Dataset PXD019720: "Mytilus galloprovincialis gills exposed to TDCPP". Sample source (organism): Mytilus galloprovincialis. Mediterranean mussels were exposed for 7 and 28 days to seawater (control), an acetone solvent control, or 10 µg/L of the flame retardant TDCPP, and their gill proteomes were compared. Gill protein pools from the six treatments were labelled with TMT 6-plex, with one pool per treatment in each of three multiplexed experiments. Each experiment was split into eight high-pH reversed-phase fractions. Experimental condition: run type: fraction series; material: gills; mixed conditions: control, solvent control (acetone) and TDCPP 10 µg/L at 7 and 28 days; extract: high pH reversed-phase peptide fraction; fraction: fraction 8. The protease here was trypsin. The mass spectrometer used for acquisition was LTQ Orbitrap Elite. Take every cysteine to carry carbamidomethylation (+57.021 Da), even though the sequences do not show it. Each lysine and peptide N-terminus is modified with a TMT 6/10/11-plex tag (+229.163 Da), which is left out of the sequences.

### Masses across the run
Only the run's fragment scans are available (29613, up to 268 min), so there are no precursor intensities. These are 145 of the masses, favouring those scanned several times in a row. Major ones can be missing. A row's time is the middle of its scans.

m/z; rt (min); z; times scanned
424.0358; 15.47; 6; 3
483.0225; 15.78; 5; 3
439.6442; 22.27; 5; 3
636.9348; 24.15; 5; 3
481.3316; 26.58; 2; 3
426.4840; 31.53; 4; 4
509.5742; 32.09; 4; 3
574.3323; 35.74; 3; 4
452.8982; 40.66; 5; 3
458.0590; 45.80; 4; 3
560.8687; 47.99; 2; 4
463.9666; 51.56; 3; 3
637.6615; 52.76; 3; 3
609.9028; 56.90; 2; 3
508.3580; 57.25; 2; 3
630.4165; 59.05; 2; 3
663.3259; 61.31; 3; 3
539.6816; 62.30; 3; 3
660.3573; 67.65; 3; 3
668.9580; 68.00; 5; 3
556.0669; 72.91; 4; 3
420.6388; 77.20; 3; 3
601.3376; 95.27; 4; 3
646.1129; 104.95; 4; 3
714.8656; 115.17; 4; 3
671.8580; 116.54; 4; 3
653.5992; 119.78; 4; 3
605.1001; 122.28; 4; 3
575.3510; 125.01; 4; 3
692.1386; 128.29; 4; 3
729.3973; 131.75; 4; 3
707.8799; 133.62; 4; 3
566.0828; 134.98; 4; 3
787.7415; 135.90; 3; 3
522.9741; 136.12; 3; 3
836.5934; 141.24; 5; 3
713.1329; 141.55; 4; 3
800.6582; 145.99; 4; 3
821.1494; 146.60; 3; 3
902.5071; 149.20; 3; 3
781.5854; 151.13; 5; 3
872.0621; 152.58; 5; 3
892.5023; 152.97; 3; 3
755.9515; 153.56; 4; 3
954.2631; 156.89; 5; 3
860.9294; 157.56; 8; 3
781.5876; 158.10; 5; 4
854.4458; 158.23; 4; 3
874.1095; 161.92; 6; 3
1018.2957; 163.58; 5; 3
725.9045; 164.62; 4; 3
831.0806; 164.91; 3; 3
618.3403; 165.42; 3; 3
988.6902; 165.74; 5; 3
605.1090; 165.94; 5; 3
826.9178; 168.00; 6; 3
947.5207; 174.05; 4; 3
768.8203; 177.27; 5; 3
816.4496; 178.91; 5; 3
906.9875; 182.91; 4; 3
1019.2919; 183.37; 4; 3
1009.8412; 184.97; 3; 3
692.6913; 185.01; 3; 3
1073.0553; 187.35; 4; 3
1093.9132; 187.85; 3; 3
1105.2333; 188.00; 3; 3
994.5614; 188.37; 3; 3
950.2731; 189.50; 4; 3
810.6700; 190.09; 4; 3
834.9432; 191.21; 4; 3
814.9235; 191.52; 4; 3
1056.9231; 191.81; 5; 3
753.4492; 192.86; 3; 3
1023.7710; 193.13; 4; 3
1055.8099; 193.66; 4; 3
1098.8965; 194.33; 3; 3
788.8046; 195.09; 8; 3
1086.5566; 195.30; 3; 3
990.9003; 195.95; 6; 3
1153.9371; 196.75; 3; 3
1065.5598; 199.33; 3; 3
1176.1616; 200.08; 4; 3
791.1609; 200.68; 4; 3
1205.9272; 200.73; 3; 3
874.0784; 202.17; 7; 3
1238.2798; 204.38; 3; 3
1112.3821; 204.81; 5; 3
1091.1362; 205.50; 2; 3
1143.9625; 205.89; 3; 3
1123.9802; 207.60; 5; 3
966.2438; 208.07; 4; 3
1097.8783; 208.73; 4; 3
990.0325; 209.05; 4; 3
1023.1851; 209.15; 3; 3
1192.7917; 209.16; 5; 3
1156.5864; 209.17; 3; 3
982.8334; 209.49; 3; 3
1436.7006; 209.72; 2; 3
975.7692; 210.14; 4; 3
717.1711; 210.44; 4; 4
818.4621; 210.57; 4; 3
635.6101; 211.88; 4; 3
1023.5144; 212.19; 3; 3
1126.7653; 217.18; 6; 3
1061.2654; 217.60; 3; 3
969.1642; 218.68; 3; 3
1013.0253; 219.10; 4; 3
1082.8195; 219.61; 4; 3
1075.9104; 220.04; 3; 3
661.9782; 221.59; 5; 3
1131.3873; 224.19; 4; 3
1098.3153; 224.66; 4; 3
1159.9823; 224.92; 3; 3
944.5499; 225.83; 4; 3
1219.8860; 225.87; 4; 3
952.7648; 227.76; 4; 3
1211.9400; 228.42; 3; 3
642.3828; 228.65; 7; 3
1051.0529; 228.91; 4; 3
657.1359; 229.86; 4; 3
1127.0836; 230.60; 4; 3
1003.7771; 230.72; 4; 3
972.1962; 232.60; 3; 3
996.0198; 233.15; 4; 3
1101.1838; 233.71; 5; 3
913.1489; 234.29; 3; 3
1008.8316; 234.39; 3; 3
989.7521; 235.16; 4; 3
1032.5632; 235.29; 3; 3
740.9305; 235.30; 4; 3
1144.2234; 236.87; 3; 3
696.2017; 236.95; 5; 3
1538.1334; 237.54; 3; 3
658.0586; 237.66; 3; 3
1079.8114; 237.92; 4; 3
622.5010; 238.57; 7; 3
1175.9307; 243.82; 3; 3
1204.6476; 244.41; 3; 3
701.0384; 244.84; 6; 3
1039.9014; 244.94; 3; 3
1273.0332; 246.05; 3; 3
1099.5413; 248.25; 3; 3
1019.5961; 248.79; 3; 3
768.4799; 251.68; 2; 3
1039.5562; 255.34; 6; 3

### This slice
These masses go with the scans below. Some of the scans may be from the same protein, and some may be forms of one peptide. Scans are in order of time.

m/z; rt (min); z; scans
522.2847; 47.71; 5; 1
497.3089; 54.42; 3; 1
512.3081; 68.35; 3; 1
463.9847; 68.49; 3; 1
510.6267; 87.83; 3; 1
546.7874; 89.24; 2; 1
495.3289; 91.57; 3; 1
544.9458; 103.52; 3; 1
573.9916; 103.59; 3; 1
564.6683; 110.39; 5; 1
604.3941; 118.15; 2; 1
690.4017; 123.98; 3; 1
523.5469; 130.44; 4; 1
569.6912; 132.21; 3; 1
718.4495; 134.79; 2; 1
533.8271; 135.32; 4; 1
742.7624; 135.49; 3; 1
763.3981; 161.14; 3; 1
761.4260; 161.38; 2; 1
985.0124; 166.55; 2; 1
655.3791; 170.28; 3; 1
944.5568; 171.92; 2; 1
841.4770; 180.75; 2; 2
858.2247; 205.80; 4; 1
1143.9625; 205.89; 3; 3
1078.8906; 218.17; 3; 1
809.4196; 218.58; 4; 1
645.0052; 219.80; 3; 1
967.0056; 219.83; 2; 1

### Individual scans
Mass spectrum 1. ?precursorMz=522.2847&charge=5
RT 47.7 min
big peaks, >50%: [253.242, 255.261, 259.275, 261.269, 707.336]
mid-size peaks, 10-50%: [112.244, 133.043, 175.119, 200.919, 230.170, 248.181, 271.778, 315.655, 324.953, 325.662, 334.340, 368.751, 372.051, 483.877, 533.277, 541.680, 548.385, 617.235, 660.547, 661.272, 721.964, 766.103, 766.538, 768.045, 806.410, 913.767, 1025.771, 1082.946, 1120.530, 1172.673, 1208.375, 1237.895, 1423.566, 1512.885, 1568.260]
Candidate peptides: {"STDSSVCPGKVKTTHCR": "90%"}
Protein: SUEL-type lectin domain-containing protein (MGAL_10B065918, A0A8B6CG91)
Peak assignments: imm C(cam) (133.043) | y1 (175.119) | intact tag (230.170) | b3 (533.277) | b5 (707.336) | b6 (806.410)

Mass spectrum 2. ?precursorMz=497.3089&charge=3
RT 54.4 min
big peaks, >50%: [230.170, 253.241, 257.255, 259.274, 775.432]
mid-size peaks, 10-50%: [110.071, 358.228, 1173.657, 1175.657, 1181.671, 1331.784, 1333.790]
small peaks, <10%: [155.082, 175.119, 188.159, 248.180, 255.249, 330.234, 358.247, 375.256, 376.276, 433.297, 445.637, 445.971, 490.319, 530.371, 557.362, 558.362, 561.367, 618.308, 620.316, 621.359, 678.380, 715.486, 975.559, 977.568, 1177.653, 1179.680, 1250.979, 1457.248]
Candidate peptides: {"QKPGMGGK": "99%"}
Protein: RNA-binding protein 4 (MGAL_10B054948, A0A8B6F942)
Peak assignments: intact tag (230.170) | a1 (330.234) | b1 (358.228) | b2++ (358.247) | y1 (376.276) | y2 (433.297) | y3 (490.319) | y4 (621.359) | y5 (678.380) | b2 (715.486) | y6 (775.432)

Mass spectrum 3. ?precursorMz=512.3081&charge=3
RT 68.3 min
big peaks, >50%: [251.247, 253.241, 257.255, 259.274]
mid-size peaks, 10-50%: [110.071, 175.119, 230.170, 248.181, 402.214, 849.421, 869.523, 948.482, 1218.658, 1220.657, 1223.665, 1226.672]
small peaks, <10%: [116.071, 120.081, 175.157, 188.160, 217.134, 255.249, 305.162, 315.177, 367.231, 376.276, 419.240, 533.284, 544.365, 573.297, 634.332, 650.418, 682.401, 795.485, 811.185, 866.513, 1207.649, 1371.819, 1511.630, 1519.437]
Candidate peptides: {"KVSQTNPFR": "90%"}
Protein: Leucine zipper transcription factor-like protein 1 (MGAL_10B078269, A0A8B6EUH6)
Peak assignments: imm F (120.081) | y1 (175.119) | intact tag (230.170) | y2-NH3 (305.162) | y3-NH3 (402.214) | y3 (419.240) | y4 (533.284) | y5 (634.332) | y7 (849.421) | y8 (948.482)

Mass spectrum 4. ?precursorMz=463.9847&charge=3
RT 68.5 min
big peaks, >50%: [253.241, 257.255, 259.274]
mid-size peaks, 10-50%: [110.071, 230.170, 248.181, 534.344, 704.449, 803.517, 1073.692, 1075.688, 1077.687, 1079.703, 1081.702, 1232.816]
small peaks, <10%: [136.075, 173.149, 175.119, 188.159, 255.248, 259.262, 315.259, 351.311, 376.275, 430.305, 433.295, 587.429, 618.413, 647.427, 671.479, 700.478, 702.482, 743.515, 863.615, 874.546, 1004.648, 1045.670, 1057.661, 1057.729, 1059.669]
Candidate peptides: {"KVGITGK": "90%"}
Protein: Large subunit ribosomal protein L37Ae (MGAL_10B028902, A0A8B6EP29)
Peak assignments: intact tag (230.170) | y1 (376.275) | y2 (433.295) | y3 (534.344) | b1 (587.429) | y4 (647.427) | y5 (704.449) | b3 (743.515) | y6 (803.517)

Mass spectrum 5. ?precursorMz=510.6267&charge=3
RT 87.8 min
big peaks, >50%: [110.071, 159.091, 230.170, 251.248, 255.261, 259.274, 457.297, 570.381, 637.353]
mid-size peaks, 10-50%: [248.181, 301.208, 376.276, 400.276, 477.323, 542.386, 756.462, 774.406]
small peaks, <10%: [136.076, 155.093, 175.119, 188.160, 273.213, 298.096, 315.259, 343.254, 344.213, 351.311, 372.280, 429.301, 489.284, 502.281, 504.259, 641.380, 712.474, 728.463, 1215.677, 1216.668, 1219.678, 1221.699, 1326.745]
Candidate peptides: {"AVGIWHCTK": "99%"}
Protein: Large subunit ribosomal protein L37Ae (MGAL_10B028902, A0A8B6EP29)
Peak assignments: imm H (110.071) | imm W (159.091) | intact tag (230.170) | a1 (273.213) | int. HC (298.096) | b1 (301.208) | a2 (372.280) | y1 (376.276) | b2 (400.276) | a3 (429.301) | b3 (457.297) | y2 (477.323) | a4 (542.386) | b4 (570.381) | y3 (637.353) | a5 (728.463) | b5 (756.462) | y4 (774.406)

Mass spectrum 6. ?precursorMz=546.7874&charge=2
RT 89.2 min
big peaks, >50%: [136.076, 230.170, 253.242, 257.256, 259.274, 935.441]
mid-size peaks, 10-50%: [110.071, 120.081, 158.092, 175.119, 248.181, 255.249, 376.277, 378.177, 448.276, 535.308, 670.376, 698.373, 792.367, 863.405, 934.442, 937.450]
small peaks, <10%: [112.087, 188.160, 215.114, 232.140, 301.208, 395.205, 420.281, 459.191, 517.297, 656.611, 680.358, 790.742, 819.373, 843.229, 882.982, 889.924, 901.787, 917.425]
Candidate peptides: {"AFSYYGR": "99%"}
Protein: Splicing factor, arginine/serine-rich 7 (MGAL_10B074313, A0A8B6DCD8)
Peak assignments: imm R-NH3 (112.087) | imm F (120.081) | imm Y (136.076) | y1-NH3 (158.092) | y1 (175.119) | y2-NH3 (215.114) | intact tag (230.170) | y2 (232.140) | b1 (301.208) | y3-NH3 (378.177) | y3 (395.205) | a2 (420.281) | b2 (448.276) | b3-H2O (517.297) | b3 (535.308) | a4 (670.376) | b4-H2O (680.358) | b4 (698.373) | y6 (792.367)

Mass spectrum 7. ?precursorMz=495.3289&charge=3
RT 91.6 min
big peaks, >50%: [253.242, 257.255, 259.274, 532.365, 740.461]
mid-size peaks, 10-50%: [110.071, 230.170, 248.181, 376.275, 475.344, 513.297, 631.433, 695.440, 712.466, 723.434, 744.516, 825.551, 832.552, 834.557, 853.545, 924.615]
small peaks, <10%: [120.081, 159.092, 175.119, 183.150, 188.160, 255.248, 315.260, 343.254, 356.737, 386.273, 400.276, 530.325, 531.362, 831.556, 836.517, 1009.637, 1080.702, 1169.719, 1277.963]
Candidate peptides: {"RGSPLLVGVK": "99%"}
Protein: glutamine--fructose-6-phosphate transaminase (isomerizing) (MGAL_10B021185, A0A8B6EZL0)
Peak assignments: intact tag (230.170) | y1 (376.275) | b1 (386.273) | y2 (475.344) | b3-NH3 (513.297) | b3 (530.325) | y3 (532.365) | y4 (631.433) | a5 (712.466) | b5-NH3 (723.434) | b5 (740.461) | y5 (744.516) | a6 (825.551) | b6-NH3 (836.517) | b6 (853.545) | b8 (1009.637) | y9-H2O (1080.702)

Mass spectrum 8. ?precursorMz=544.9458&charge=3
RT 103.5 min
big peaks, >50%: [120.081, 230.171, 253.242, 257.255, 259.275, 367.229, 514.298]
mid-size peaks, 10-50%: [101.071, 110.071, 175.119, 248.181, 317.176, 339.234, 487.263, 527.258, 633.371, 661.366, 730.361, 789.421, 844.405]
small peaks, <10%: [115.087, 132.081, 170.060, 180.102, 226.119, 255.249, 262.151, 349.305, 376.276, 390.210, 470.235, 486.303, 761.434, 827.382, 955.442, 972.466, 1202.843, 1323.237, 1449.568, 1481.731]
Candidate peptides: {"HFFQNWGPQSR": "99%"}
Protein: Uncharacterized protein (MGAL_10B026103, A0A8B6G582)
Peak assignments: imm Q (101.071) | imm H (110.071) | imm F (120.081) | y1 (175.119) | int. PQ (226.119) | intact tag (230.171) | y2 (262.151) | a1 (339.234) | b1 (367.229) | y3 (390.210) | y4-NH3 (470.235) | a2 (486.303) | y4 (487.263) | b2 (514.298) | y5-NH3 (527.258) | a3 (633.371) | b3 (661.366) | y6 (730.361) | a4 (761.434) | b4 (789.421) | y7-NH3 (827.382) | y7 (844.405) | y8-NH3 (955.442) | y8 (972.466)

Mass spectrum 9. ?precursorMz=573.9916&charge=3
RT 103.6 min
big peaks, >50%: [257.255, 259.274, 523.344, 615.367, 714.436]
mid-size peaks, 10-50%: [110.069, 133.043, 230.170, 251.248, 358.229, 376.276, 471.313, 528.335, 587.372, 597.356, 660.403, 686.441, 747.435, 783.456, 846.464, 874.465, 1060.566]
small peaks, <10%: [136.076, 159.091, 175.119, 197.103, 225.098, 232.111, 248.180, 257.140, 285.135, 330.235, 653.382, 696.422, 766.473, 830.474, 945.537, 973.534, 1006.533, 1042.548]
Candidate peptides: {"GALGSVCVSHFK": "99%"}
Protein: Dihydropteridine reductase (MGAL_10B048797, A0A8B6E8V1)
Peak assignments: imm H (110.069) | imm C(cam) (133.043) | int. SH-CO (197.103) | int. SH (225.098) | intact tag (230.170) | int. HF-CO (257.140) | int. HF (285.135) | a2 (330.235) | b2 (358.229) | y1 (376.276) | b3 (471.313) | y2 (523.344) | b4 (528.335) | a5 (587.372) | b5-H2O (597.356) | b5 (615.367) | y3 (660.403) | a6 (686.441) | b6-H2O (696.422) | b6 (714.436) | y4 (747.435) | b7 (874.465) | a8 (945.537) | b8 (973.534) | y6 (1006.533) | b9-H2O (1042.548) | b9 (1060.566)

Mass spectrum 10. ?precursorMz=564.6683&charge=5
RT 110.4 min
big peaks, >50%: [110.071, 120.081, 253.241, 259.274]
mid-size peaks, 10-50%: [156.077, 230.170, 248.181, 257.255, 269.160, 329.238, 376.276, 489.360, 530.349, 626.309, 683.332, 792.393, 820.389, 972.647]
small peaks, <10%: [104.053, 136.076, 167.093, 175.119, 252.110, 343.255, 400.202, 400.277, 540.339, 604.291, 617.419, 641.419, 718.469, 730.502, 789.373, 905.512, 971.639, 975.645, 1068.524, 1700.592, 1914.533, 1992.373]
Candidate peptides: {"HGSDGHPPFHVHNMSTFTGFMLH": "90%"}
Protein: C1q domain-containing protein (MGAL_10B068460, A0A8B6BRR3)
Peak assignments: imm M (104.053) | imm H (110.071) | imm F (120.081) | y1 (156.077) | intact tag (230.170) | y2 (269.160) | y3 (400.202) | y5 (604.291) | b4 (626.309) | b5 (683.332) | a6 (792.393) | b6 (820.389)

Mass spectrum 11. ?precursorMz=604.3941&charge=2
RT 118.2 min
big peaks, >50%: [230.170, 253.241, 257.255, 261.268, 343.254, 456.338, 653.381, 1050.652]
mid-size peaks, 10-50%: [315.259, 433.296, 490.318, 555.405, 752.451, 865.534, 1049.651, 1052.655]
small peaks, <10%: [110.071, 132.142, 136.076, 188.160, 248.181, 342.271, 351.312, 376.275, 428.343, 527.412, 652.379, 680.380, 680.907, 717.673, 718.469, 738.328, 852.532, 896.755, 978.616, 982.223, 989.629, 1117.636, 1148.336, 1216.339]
Candidate peptides: {"ILVYGGK": "99%"}
Protein: Dihydropteridine reductase (MGAL_10B048797, A0A8B6E8V1)
Peak assignments: imm Y (136.076) | intact tag (230.170) | a1 (315.259) | b1 (343.254) | y1 (376.275) | a2 (428.343) | y2 (433.296) | b2 (456.338) | y3 (490.318) | a3 (527.412) | b3 (555.405) | y4 (653.381) | b4 (718.469) | y5 (752.451) | y6 (865.534)

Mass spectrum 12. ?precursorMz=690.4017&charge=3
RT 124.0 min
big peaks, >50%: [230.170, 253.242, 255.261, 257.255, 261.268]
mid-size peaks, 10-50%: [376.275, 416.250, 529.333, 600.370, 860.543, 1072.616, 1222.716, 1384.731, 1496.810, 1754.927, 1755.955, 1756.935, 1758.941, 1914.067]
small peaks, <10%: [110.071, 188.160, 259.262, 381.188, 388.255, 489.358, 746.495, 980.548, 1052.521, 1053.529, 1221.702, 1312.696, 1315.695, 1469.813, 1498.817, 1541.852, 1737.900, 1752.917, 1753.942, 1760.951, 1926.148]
Candidate peptides: {"WLAPGSRPDNGSLIK": "99%"}
Protein: Dihydropteridine reductase (MGAL_10B048797, A0A8B6E8V1)
Peak assignments: intact tag (230.170) | y1 (376.275) | a1 (388.255) | b1 (416.250) | y2 (489.358) | b2 (529.333) | b3 (600.370) | y5 (746.495) | y6 (860.543) | b7-NH3 (980.548) | y8 (1072.616) | y12 (1469.813)

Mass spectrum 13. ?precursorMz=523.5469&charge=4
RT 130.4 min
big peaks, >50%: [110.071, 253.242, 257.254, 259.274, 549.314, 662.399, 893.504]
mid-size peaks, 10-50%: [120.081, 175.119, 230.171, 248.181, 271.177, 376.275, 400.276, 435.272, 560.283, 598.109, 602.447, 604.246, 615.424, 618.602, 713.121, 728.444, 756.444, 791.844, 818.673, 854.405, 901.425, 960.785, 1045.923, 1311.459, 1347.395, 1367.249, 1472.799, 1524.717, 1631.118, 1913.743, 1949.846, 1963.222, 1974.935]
Candidate peptides: {"LGINEHHSAQILNFLR": "90%"}
Protein: Leucine zipper transcription factor-like protein 1 (MGAL_10B078269, A0A8B6EUH6)
Peak assignments: imm H (110.071) | imm F (120.081) | y1 (175.119) | intact tag (230.171) | y2-NH3 (271.177) | b2 (400.276) | y3 (435.272) | y4 (549.314) | y5 (662.399) | b5 (756.444) | b6 (893.504)

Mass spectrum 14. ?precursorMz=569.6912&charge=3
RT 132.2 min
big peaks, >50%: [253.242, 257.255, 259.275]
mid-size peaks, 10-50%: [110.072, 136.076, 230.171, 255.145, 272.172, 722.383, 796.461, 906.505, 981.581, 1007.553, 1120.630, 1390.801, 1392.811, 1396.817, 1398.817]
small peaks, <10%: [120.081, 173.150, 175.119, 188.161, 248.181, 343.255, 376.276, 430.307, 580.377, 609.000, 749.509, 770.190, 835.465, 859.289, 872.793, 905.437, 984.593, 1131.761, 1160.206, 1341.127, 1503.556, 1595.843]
Candidate peptides: {"KLTALSSYIPR": "99%"}
Protein: Uncharacterized protein (MGAL_10B038950, A0A8B6EVM7)
Peak assignments: imm Y (136.076) | y1 (175.119) | intact tag (230.171) | y2-NH3 (255.145) | y2 (272.172) | b7++ (580.377) | y6 (722.383) | y7 (835.465) | y8 (906.505) | y9 (1007.553) | y10 (1120.630)

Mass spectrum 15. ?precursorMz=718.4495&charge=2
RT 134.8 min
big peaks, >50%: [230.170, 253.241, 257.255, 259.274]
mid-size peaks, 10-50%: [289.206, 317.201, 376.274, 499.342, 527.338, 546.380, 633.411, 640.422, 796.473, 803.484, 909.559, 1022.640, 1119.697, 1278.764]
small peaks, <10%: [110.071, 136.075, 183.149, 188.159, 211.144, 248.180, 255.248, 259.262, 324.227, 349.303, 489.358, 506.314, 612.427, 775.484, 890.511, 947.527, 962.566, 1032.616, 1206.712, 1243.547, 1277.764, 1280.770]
Candidate peptides: {"SPLLYSGLK": "99%"}
Protein: CUB domain-containing protein (MGAL_10B088625, A0A8B6EH01)
Peak assignments: imm Y (136.075) | int. PL-CO (183.149) | int. PL (211.144) | intact tag (230.170) | a1 (289.206) | b1 (317.201) | int. PLL (324.227) | y1 (376.274) | y2 (489.358) | a3 (499.342) | b3 (527.338) | y3 (546.380) | a4 (612.427) | y4 (633.411) | b4 (640.422) | a5 (775.484) | y5 (796.473) | b5 (803.484) | b6 (890.511) | y6 (909.559) | y7 (1022.640) | y8 (1119.697)

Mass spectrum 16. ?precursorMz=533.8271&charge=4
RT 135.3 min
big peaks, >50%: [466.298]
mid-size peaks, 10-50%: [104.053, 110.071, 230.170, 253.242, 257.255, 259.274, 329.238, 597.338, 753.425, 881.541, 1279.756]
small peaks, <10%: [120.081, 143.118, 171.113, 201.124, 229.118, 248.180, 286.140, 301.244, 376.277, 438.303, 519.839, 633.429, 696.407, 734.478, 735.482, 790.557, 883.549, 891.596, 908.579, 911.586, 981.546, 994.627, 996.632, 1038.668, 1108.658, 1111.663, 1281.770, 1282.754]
Candidate peptides: {"VHMVGIDIFTGKK": "99%"}
Protein: Translation initiation factor 5A (MGAL_10B070807, A0A8B6BUC5)
Peak assignments: imm M (104.053) | imm H (110.071) | imm F (120.081) | int. GI-CO (143.118) | int. GI (171.113) | int. ID-CO (201.124) | int. ID (229.118) | intact tag (230.170) | int. GID (286.140) | a1 (301.244) | b1 (329.238) | y1 (376.277) | a2 (438.303) | b2 (466.298) | y5++ (519.839) | b3 (597.338) | b4 (696.407) | b5 (753.425) | y3 (790.557) | y4 (891.596) | b7 (981.546) | y5 (1038.668)

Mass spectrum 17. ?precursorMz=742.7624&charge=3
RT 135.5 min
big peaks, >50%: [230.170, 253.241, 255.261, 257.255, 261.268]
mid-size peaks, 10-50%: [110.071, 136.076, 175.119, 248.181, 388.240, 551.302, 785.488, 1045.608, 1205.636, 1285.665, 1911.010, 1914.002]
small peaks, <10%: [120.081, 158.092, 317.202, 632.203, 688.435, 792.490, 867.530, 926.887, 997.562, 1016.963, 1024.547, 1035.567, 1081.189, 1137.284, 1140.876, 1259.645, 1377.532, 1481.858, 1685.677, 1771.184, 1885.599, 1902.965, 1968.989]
Candidate peptides: {"SAYIKCPYPLTISVR": "99%"}
Protein: SUEL-type lectin domain-containing protein (MGAL_10B065918, A0A8B6CG91)
Peak assignments: imm Y (136.076) | y1-NH3 (158.092) | y1 (175.119) | intact tag (230.170) | b1 (317.202) | b2 (388.240) | b3 (551.302) | y6 (688.435) | y7 (785.488) | y9 (1045.608) | y10 (1205.636)

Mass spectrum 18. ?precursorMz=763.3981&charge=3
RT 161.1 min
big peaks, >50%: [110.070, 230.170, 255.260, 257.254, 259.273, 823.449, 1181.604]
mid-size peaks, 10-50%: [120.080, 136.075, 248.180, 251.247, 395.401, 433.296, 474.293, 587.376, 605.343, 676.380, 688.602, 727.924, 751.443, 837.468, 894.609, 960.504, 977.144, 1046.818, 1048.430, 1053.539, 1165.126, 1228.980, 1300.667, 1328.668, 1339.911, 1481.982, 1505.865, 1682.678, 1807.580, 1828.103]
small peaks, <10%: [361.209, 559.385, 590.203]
Candidate peptides: {"MLLYSTDAGFHFAGDGK": "99%"}
Protein: Integrin beta (MGAL_10B081460, A0A8B6DS00)
Peak assignments: imm H (110.070) | imm F (120.080) | imm Y (136.075) | intact tag (230.170) | b1 (361.209) | y2 (433.296) | b2 (474.293) | a3 (559.385) | b3 (587.376) | y4 (605.343) | y5 (676.380) | y6 (823.449) | b5 (837.468) | y7 (960.504) | b7 (1053.539) | b9 (1181.604) | b10 (1328.668)

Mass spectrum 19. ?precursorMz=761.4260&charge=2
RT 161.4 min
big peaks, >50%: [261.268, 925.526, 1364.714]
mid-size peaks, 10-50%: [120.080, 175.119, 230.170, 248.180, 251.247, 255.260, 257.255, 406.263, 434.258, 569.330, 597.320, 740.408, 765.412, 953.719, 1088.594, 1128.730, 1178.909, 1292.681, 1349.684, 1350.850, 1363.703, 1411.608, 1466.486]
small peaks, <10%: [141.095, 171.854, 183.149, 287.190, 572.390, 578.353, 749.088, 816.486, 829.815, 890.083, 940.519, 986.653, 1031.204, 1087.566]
Candidate peptides: {"GFYPAPLCVLR": "99%"}
Protein: Sugar phosphate phosphatase (MGAL_10B091110, A0A8B6BR76)
Peak assignments: imm F (120.080) | y1 (175.119) | intact tag (230.170) | b1 (287.190) | a2 (406.263) | b2 (434.258) | a3 (569.330) | b3 (597.320) | y6-NH3 (740.408) | b5 (765.412) | y8 (925.526) | y9 (1088.594)

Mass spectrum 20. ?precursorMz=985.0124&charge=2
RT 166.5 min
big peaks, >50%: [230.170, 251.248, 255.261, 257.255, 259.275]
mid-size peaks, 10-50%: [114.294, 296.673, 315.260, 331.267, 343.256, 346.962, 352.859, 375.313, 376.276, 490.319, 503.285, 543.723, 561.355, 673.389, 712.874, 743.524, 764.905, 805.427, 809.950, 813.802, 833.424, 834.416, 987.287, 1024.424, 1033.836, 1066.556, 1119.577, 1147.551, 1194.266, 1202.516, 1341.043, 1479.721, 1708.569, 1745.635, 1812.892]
Candidate peptides: not identified

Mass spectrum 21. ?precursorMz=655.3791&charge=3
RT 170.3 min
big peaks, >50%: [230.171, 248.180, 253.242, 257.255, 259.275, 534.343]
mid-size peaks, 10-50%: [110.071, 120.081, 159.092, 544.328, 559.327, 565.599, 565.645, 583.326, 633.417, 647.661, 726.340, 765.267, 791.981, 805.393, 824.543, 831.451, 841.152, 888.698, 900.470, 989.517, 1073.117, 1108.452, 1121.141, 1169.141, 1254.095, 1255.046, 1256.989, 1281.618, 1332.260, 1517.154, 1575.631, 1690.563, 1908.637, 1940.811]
Candidate peptides: {"QSVWTSAISAAVASK": "90%"}
Protein: Dihydropteridine reductase (MGAL_10B048797, A0A8B6E8V1)
Peak assignments: imm W (159.092) | intact tag (230.171) | y3 (534.343) | b3 (544.328) | y4 (633.417) | b5 (831.451) | b6-H2O (900.470) | b7 (989.517)

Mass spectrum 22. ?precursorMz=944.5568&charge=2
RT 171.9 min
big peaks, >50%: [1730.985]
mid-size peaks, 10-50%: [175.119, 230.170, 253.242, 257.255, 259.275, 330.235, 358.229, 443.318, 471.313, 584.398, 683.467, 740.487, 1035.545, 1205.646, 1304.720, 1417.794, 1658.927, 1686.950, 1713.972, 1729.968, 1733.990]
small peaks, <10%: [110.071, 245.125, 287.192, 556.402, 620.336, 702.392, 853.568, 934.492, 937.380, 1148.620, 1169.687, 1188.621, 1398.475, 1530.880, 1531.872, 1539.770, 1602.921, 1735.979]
Candidate peptides: {"GALIVGITNTVGSTISR": "99%"}
Protein: glutamine--fructose-6-phosphate transaminase (isomerizing) (MGAL_10B021185, A0A8B6EZL0)
Peak assignments: y1 (175.119) | intact tag (230.170) | y2-NH3 (245.125) | b1 (287.192) | a2 (330.235) | b2 (358.229) | a3 (443.318) | b3 (471.313) | a4 (556.402) | b4 (584.398) | y6 (620.336) | b5 (683.467) | b6 (740.487) | b7 (853.568) | y9 (934.492) | y10 (1035.545) | y11 (1148.620) | y12-NH3 (1188.621) | y12 (1205.646) | y13 (1304.720) | y14 (1417.794) | y15 (1530.880) | y15 isotope (1531.872) | b16 (1713.972)

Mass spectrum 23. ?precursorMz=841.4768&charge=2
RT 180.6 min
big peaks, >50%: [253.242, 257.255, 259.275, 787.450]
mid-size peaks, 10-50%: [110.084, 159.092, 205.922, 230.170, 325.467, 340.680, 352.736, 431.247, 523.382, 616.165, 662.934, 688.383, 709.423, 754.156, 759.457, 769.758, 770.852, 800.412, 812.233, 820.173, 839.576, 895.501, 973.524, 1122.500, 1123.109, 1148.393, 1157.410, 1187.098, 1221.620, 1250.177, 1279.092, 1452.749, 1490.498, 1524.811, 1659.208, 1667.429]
Candidate peptides: {"NSISGVWFWK": "90%"}
Protein: Elongation factor 1-gamma (MGAL_10B038562, A0A8B6FH66)
Peak assignments: imm W (159.092) | intact tag (230.170) | b2 (431.247) | b5 (688.383) | y3 (709.423) | a6 (759.457) | b6 (787.450) | y4 (895.501) | b7 (973.524)

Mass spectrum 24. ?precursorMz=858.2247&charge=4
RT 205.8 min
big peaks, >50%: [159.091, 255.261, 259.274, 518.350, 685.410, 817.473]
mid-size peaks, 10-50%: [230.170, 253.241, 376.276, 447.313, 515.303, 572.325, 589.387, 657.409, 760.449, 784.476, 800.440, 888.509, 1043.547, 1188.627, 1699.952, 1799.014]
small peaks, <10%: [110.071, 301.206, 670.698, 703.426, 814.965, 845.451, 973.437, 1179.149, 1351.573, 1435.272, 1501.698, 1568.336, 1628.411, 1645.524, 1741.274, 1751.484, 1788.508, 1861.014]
Candidate peptides: {"AVDGIVGSDKIDAVLCVAGGWAGGNAAAK": "99%"}
Protein: Dihydropteridine reductase (MGAL_10B048797, A0A8B6E8V1)
Peak assignments: imm W (159.091) | intact tag (230.170) | b1 (301.206) | y1 (376.276) | y2 (447.313) | b3 (515.303) | y3 (518.350) | b4 (572.325) | y4 (589.387) | a5 (657.409) | b5 (685.410) | y5 (703.426) | y6 (760.449) | b6 (784.476) | y7-NH3 (800.440) | b12++ (814.965) | y7 (817.473) | y8 (888.509) | b9 (1043.547) | y11 (1188.627) | b13 (1699.952) | b14 (1799.014)

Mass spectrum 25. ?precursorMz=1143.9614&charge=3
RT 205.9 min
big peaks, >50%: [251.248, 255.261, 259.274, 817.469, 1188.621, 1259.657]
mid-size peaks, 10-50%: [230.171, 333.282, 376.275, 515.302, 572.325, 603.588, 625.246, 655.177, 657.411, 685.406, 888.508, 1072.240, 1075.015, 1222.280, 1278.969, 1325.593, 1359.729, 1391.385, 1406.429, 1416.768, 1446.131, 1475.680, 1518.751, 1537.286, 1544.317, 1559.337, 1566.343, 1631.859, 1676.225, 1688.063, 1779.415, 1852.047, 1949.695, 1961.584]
The same neutral mass as scan 24, at another charge and at about the same time. Recurring here: scan 24's b3, b4, b5, y1, y7, y8 and y11.
Candidate peptides: {"AVDGIVGSDKIDAVLCVAGGWAGGNAAAK": "90%"}
Protein: Dihydropteridine reductase (MGAL_10B048797, A0A8B6E8V1)
Peak assignments: intact tag (230.171) | y1 (376.275) | b3 (515.302) | b4 (572.325) | a5 (657.411) | b5 (685.406) | y7 (817.469) | y8 (888.508) | y11 (1188.621) | y12 (1259.657) | y14 (1518.751) | y15 (1631.859)

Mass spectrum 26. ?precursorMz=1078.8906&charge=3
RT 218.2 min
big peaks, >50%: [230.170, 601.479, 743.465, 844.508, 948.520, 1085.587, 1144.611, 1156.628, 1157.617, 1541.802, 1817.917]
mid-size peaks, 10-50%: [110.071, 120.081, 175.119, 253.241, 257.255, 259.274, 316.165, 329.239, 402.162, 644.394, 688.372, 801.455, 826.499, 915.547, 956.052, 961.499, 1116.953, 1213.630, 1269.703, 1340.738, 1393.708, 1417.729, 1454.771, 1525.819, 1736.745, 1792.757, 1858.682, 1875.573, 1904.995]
Candidate peptides: {"VPAFVTAGGDCIFESNAIAHFLGNTQLR": "99%"}
Protein: Elongation factor 1-gamma (MGAL_10B038562, A0A8B6FH66)
Peak assignments: imm H (110.071) | imm F (120.081) | y1 (175.119) | intact tag (230.170) | int. PAF (316.165) | b1 (329.239) | int. ESNA (402.162) | b4 (644.394) | y6 (688.372) | b5 (743.465) | y7 (801.455) | b6-H2O (826.499) | b6 (844.508) | b7 (915.547) | y8 (948.520) | y9 (1085.587) | b10 (1144.611) | y10 (1156.628) | y11 (1269.703) | y12 (1340.738) | b12 (1417.729) | y13 (1454.771) | y14 (1541.802) | y16 (1817.917)

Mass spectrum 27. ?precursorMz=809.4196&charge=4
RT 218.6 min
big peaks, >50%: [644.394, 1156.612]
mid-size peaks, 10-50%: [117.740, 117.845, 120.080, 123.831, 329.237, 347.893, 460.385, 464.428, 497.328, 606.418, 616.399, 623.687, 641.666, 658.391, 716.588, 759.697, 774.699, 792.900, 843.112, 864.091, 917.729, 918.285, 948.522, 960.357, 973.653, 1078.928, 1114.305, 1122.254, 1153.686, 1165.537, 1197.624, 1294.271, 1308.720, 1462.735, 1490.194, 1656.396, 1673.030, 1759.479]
Same neutral mass as scan 26, at another charge and at about the same time. Shared peaks include that scan's b1, b4, y8 and y10.
Candidate peptides: {"VPAFVTAGGDCIFESNAIAHFLGNTQLR": "60%"}
Protein: Elongation factor 1-gamma (MGAL_10B038562, A0A8B6FH66), if the peptide is right
Peak assignments: imm F (120.080) | b1 (329.237) | b3 (497.328) | a4 (616.399) | b4 (644.394) | y8 (948.522) | y10 (1156.612)

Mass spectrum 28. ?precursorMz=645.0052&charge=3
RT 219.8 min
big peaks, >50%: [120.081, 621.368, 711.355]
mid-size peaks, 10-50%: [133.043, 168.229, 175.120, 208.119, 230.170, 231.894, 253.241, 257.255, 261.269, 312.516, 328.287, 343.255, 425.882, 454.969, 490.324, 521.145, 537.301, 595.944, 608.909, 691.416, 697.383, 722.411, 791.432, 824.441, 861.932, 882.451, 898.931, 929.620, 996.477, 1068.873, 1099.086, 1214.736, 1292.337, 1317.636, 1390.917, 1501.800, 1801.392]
Candidate peptides: {"IFMTCNLIGGFFQR": "99%"}
Protein: Elongation factor 1-gamma (MGAL_10B038562, A0A8B6FH66)
Peak assignments: imm F (120.081) | imm C(cam) (133.043) | y1 (175.120) | intact tag (230.170) | b1 (343.255) | b2 (490.324) | b3 (621.368) | y6 (711.355) | b4 (722.411) | y7 (824.441) | b5 (882.451) | b6 (996.477)

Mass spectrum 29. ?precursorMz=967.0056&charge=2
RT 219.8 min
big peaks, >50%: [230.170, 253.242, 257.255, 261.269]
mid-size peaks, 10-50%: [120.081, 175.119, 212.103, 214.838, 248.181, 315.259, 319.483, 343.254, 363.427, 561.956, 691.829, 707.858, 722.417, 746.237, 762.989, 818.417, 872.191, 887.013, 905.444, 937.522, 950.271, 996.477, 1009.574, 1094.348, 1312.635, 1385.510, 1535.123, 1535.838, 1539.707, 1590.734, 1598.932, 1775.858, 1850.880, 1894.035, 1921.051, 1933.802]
The same neutral mass as scan 28, at another charge and at about the same time. Shared peaks include that scan's b1, b4, b6 and y1.
Candidate peptides: {"IFMTCNLIGGFFQR": "90%"}
Protein: Elongation factor 1-gamma (MGAL_10B038562, A0A8B6FH66)
Peak assignments: imm F (120.081) | y1 (175.119) | intact tag (230.170) | a1 (315.259) | b1 (343.254) | b4 (722.417) | y8 (937.522) | b6 (996.477) | y11 (1312.635) | y13 (1590.734)

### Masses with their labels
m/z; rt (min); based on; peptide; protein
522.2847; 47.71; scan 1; STDSSVCPGKVKTTHCR; SUEL-type lectin domain-containing protein (A0A8B6CG91)
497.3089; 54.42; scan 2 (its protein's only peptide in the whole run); QKPGMGGK; RNA-binding protein 4 (A0A8B6F942) (rests on one peptide)
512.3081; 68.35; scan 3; KVSQTNPFR; Leucine zipper transcription factor-like protein 1 (A0A8B6EUH6)
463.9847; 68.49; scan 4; KVGITGK; Large subunit ribosomal protein L37Ae (A0A8B6EP29)
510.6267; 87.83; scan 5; AVGIWHCTK; Large subunit ribosomal protein L37Ae (A0A8B6EP29)
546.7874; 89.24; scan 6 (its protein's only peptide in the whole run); AFSYYGR; Splicing factor, arginine/serine-rich 7 (A0A8B6DCD8) (rests on one peptide)
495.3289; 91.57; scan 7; RGSPLLVGVK; glutamine--fructose-6-phosphate transaminase (isomerizing) (A0A8B6EZL0)
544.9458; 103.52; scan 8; HFFQNWGPQSR; Uncharacterized protein (A0A8B6G582)
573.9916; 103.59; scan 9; GALGSVCVSHFK; Dihydropteridine reductase (A0A8B6E8V1)
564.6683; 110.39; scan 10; HGSDGHPPFHVHNMSTFTGFMLH; C1q domain-containing protein (A0A8B6BRR3)
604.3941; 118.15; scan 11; ILVYGGK; Dihydropteridine reductase (A0A8B6E8V1)
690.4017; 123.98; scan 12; WLAPGSRPDNGSLIK; Dihydropteridine reductase (A0A8B6E8V1)
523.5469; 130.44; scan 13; LGINEHHSAQILNFLR; Leucine zipper transcription factor-like protein 1 (A0A8B6EUH6)
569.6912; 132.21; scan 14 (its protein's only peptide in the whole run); KLTALSSYIPR; Uncharacterized protein (A0A8B6EVM7) (rests on one peptide)
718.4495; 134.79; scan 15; SPLLYSGLK; CUB domain-containing protein (A0A8B6EH01)
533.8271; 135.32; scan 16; VHMVGIDIFTGKK; Translation initiation factor 5A (A0A8B6BUC5)
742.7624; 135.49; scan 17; SAYIKCPYPLTISVR; SUEL-type lectin domain-containing protein (A0A8B6CG91)
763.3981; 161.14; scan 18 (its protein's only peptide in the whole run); MLLYSTDAGFHFAGDGK; Integrin beta (A0A8B6DS00) (rests on one peptide)
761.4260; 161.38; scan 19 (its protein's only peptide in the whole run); GFYPAPLCVLR; Sugar phosphate phosphatase (A0A8B6BR76) (rests on one peptide)
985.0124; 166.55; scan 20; unknown; -
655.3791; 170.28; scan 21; QSVWTSAISAAVASK; Dihydropteridine reductase (A0A8B6E8V1)
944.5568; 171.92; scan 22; GALIVGITNTVGSTISR; glutamine--fructose-6-phosphate transaminase (isomerizing) (A0A8B6EZL0)
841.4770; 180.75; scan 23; NSISGVWFWK; Elongation factor 1-gamma (A0A8B6FH66)
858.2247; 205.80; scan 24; AVDGIVGSDKIDAVLCVAGGWAGGNAAAK; Dihydropteridine reductase (A0A8B6E8V1)
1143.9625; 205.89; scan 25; AVDGIVGSDKIDAVLCVAGGWAGGNAAAK; Dihydropteridine reductase (A0A8B6E8V1)
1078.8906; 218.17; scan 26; VPAFVTAGGDCIFESNAIAHFLGNTQLR; Elongation factor 1-gamma (A0A8B6FH66)
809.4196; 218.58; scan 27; VPAFVTAGGDCIFESNAIAHFLGNTQLR (uncertain); Elongation factor 1-gamma (A0A8B6FH66), if the peptide is right
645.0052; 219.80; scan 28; IFMTCNLIGGFFQR; Elongation factor 1-gamma (A0A8B6FH66)
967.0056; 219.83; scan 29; IFMTCNLIGGFFQR; Elongation factor 1-gamma (A0A8B6FH66)

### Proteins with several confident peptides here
- Scans 1 and 17: 2 peptides of SUEL-type lectin domain-containing protein (MGAL_10B065918, A0A8B6CG91). These scans cover residues 31-45 and 52-68 of its 125 residues.
- Scans 3 and 13: 2 peptides of Leucine zipper transcription factor-like protein 1 (MGAL_10B078269, A0A8B6EUH6). These scans cover residues 5-20 and 260-268 of its 298 residues.
- Scans 4 and 5: 2 peptides of Large subunit ribosomal protein L37Ae (MGAL_10B028902, A0A8B6EP29). These scans cover residues 7-13 and 51-59 of its 92 residues.
- Scans 7 and 22: 2 peptides of glutamine--fructose-6-phosphate transaminase (isomerizing) (MGAL_10B021185, A0A8B6EZL0). These scans cover residues 35-44 and 289-305 of its 530 residues.
- Scans 9, 11, 12, 21, 24 and 25: 5 peptides of Dihydropteridine reductase (MGAL_10B048797, A0A8B6E8V1). These scans cover residues 7-25, 64-92, 104-118 and 209-223 of its 237 residues.
- Scans 23, 26, 28 and 29: 3 peptides of Elongation factor 1-gamma (MGAL_10B038562, A0A8B6FH66). These scans cover residues 54-81, 322-335 and 356-365 of its 422 residues. Scan 27 may belong here too.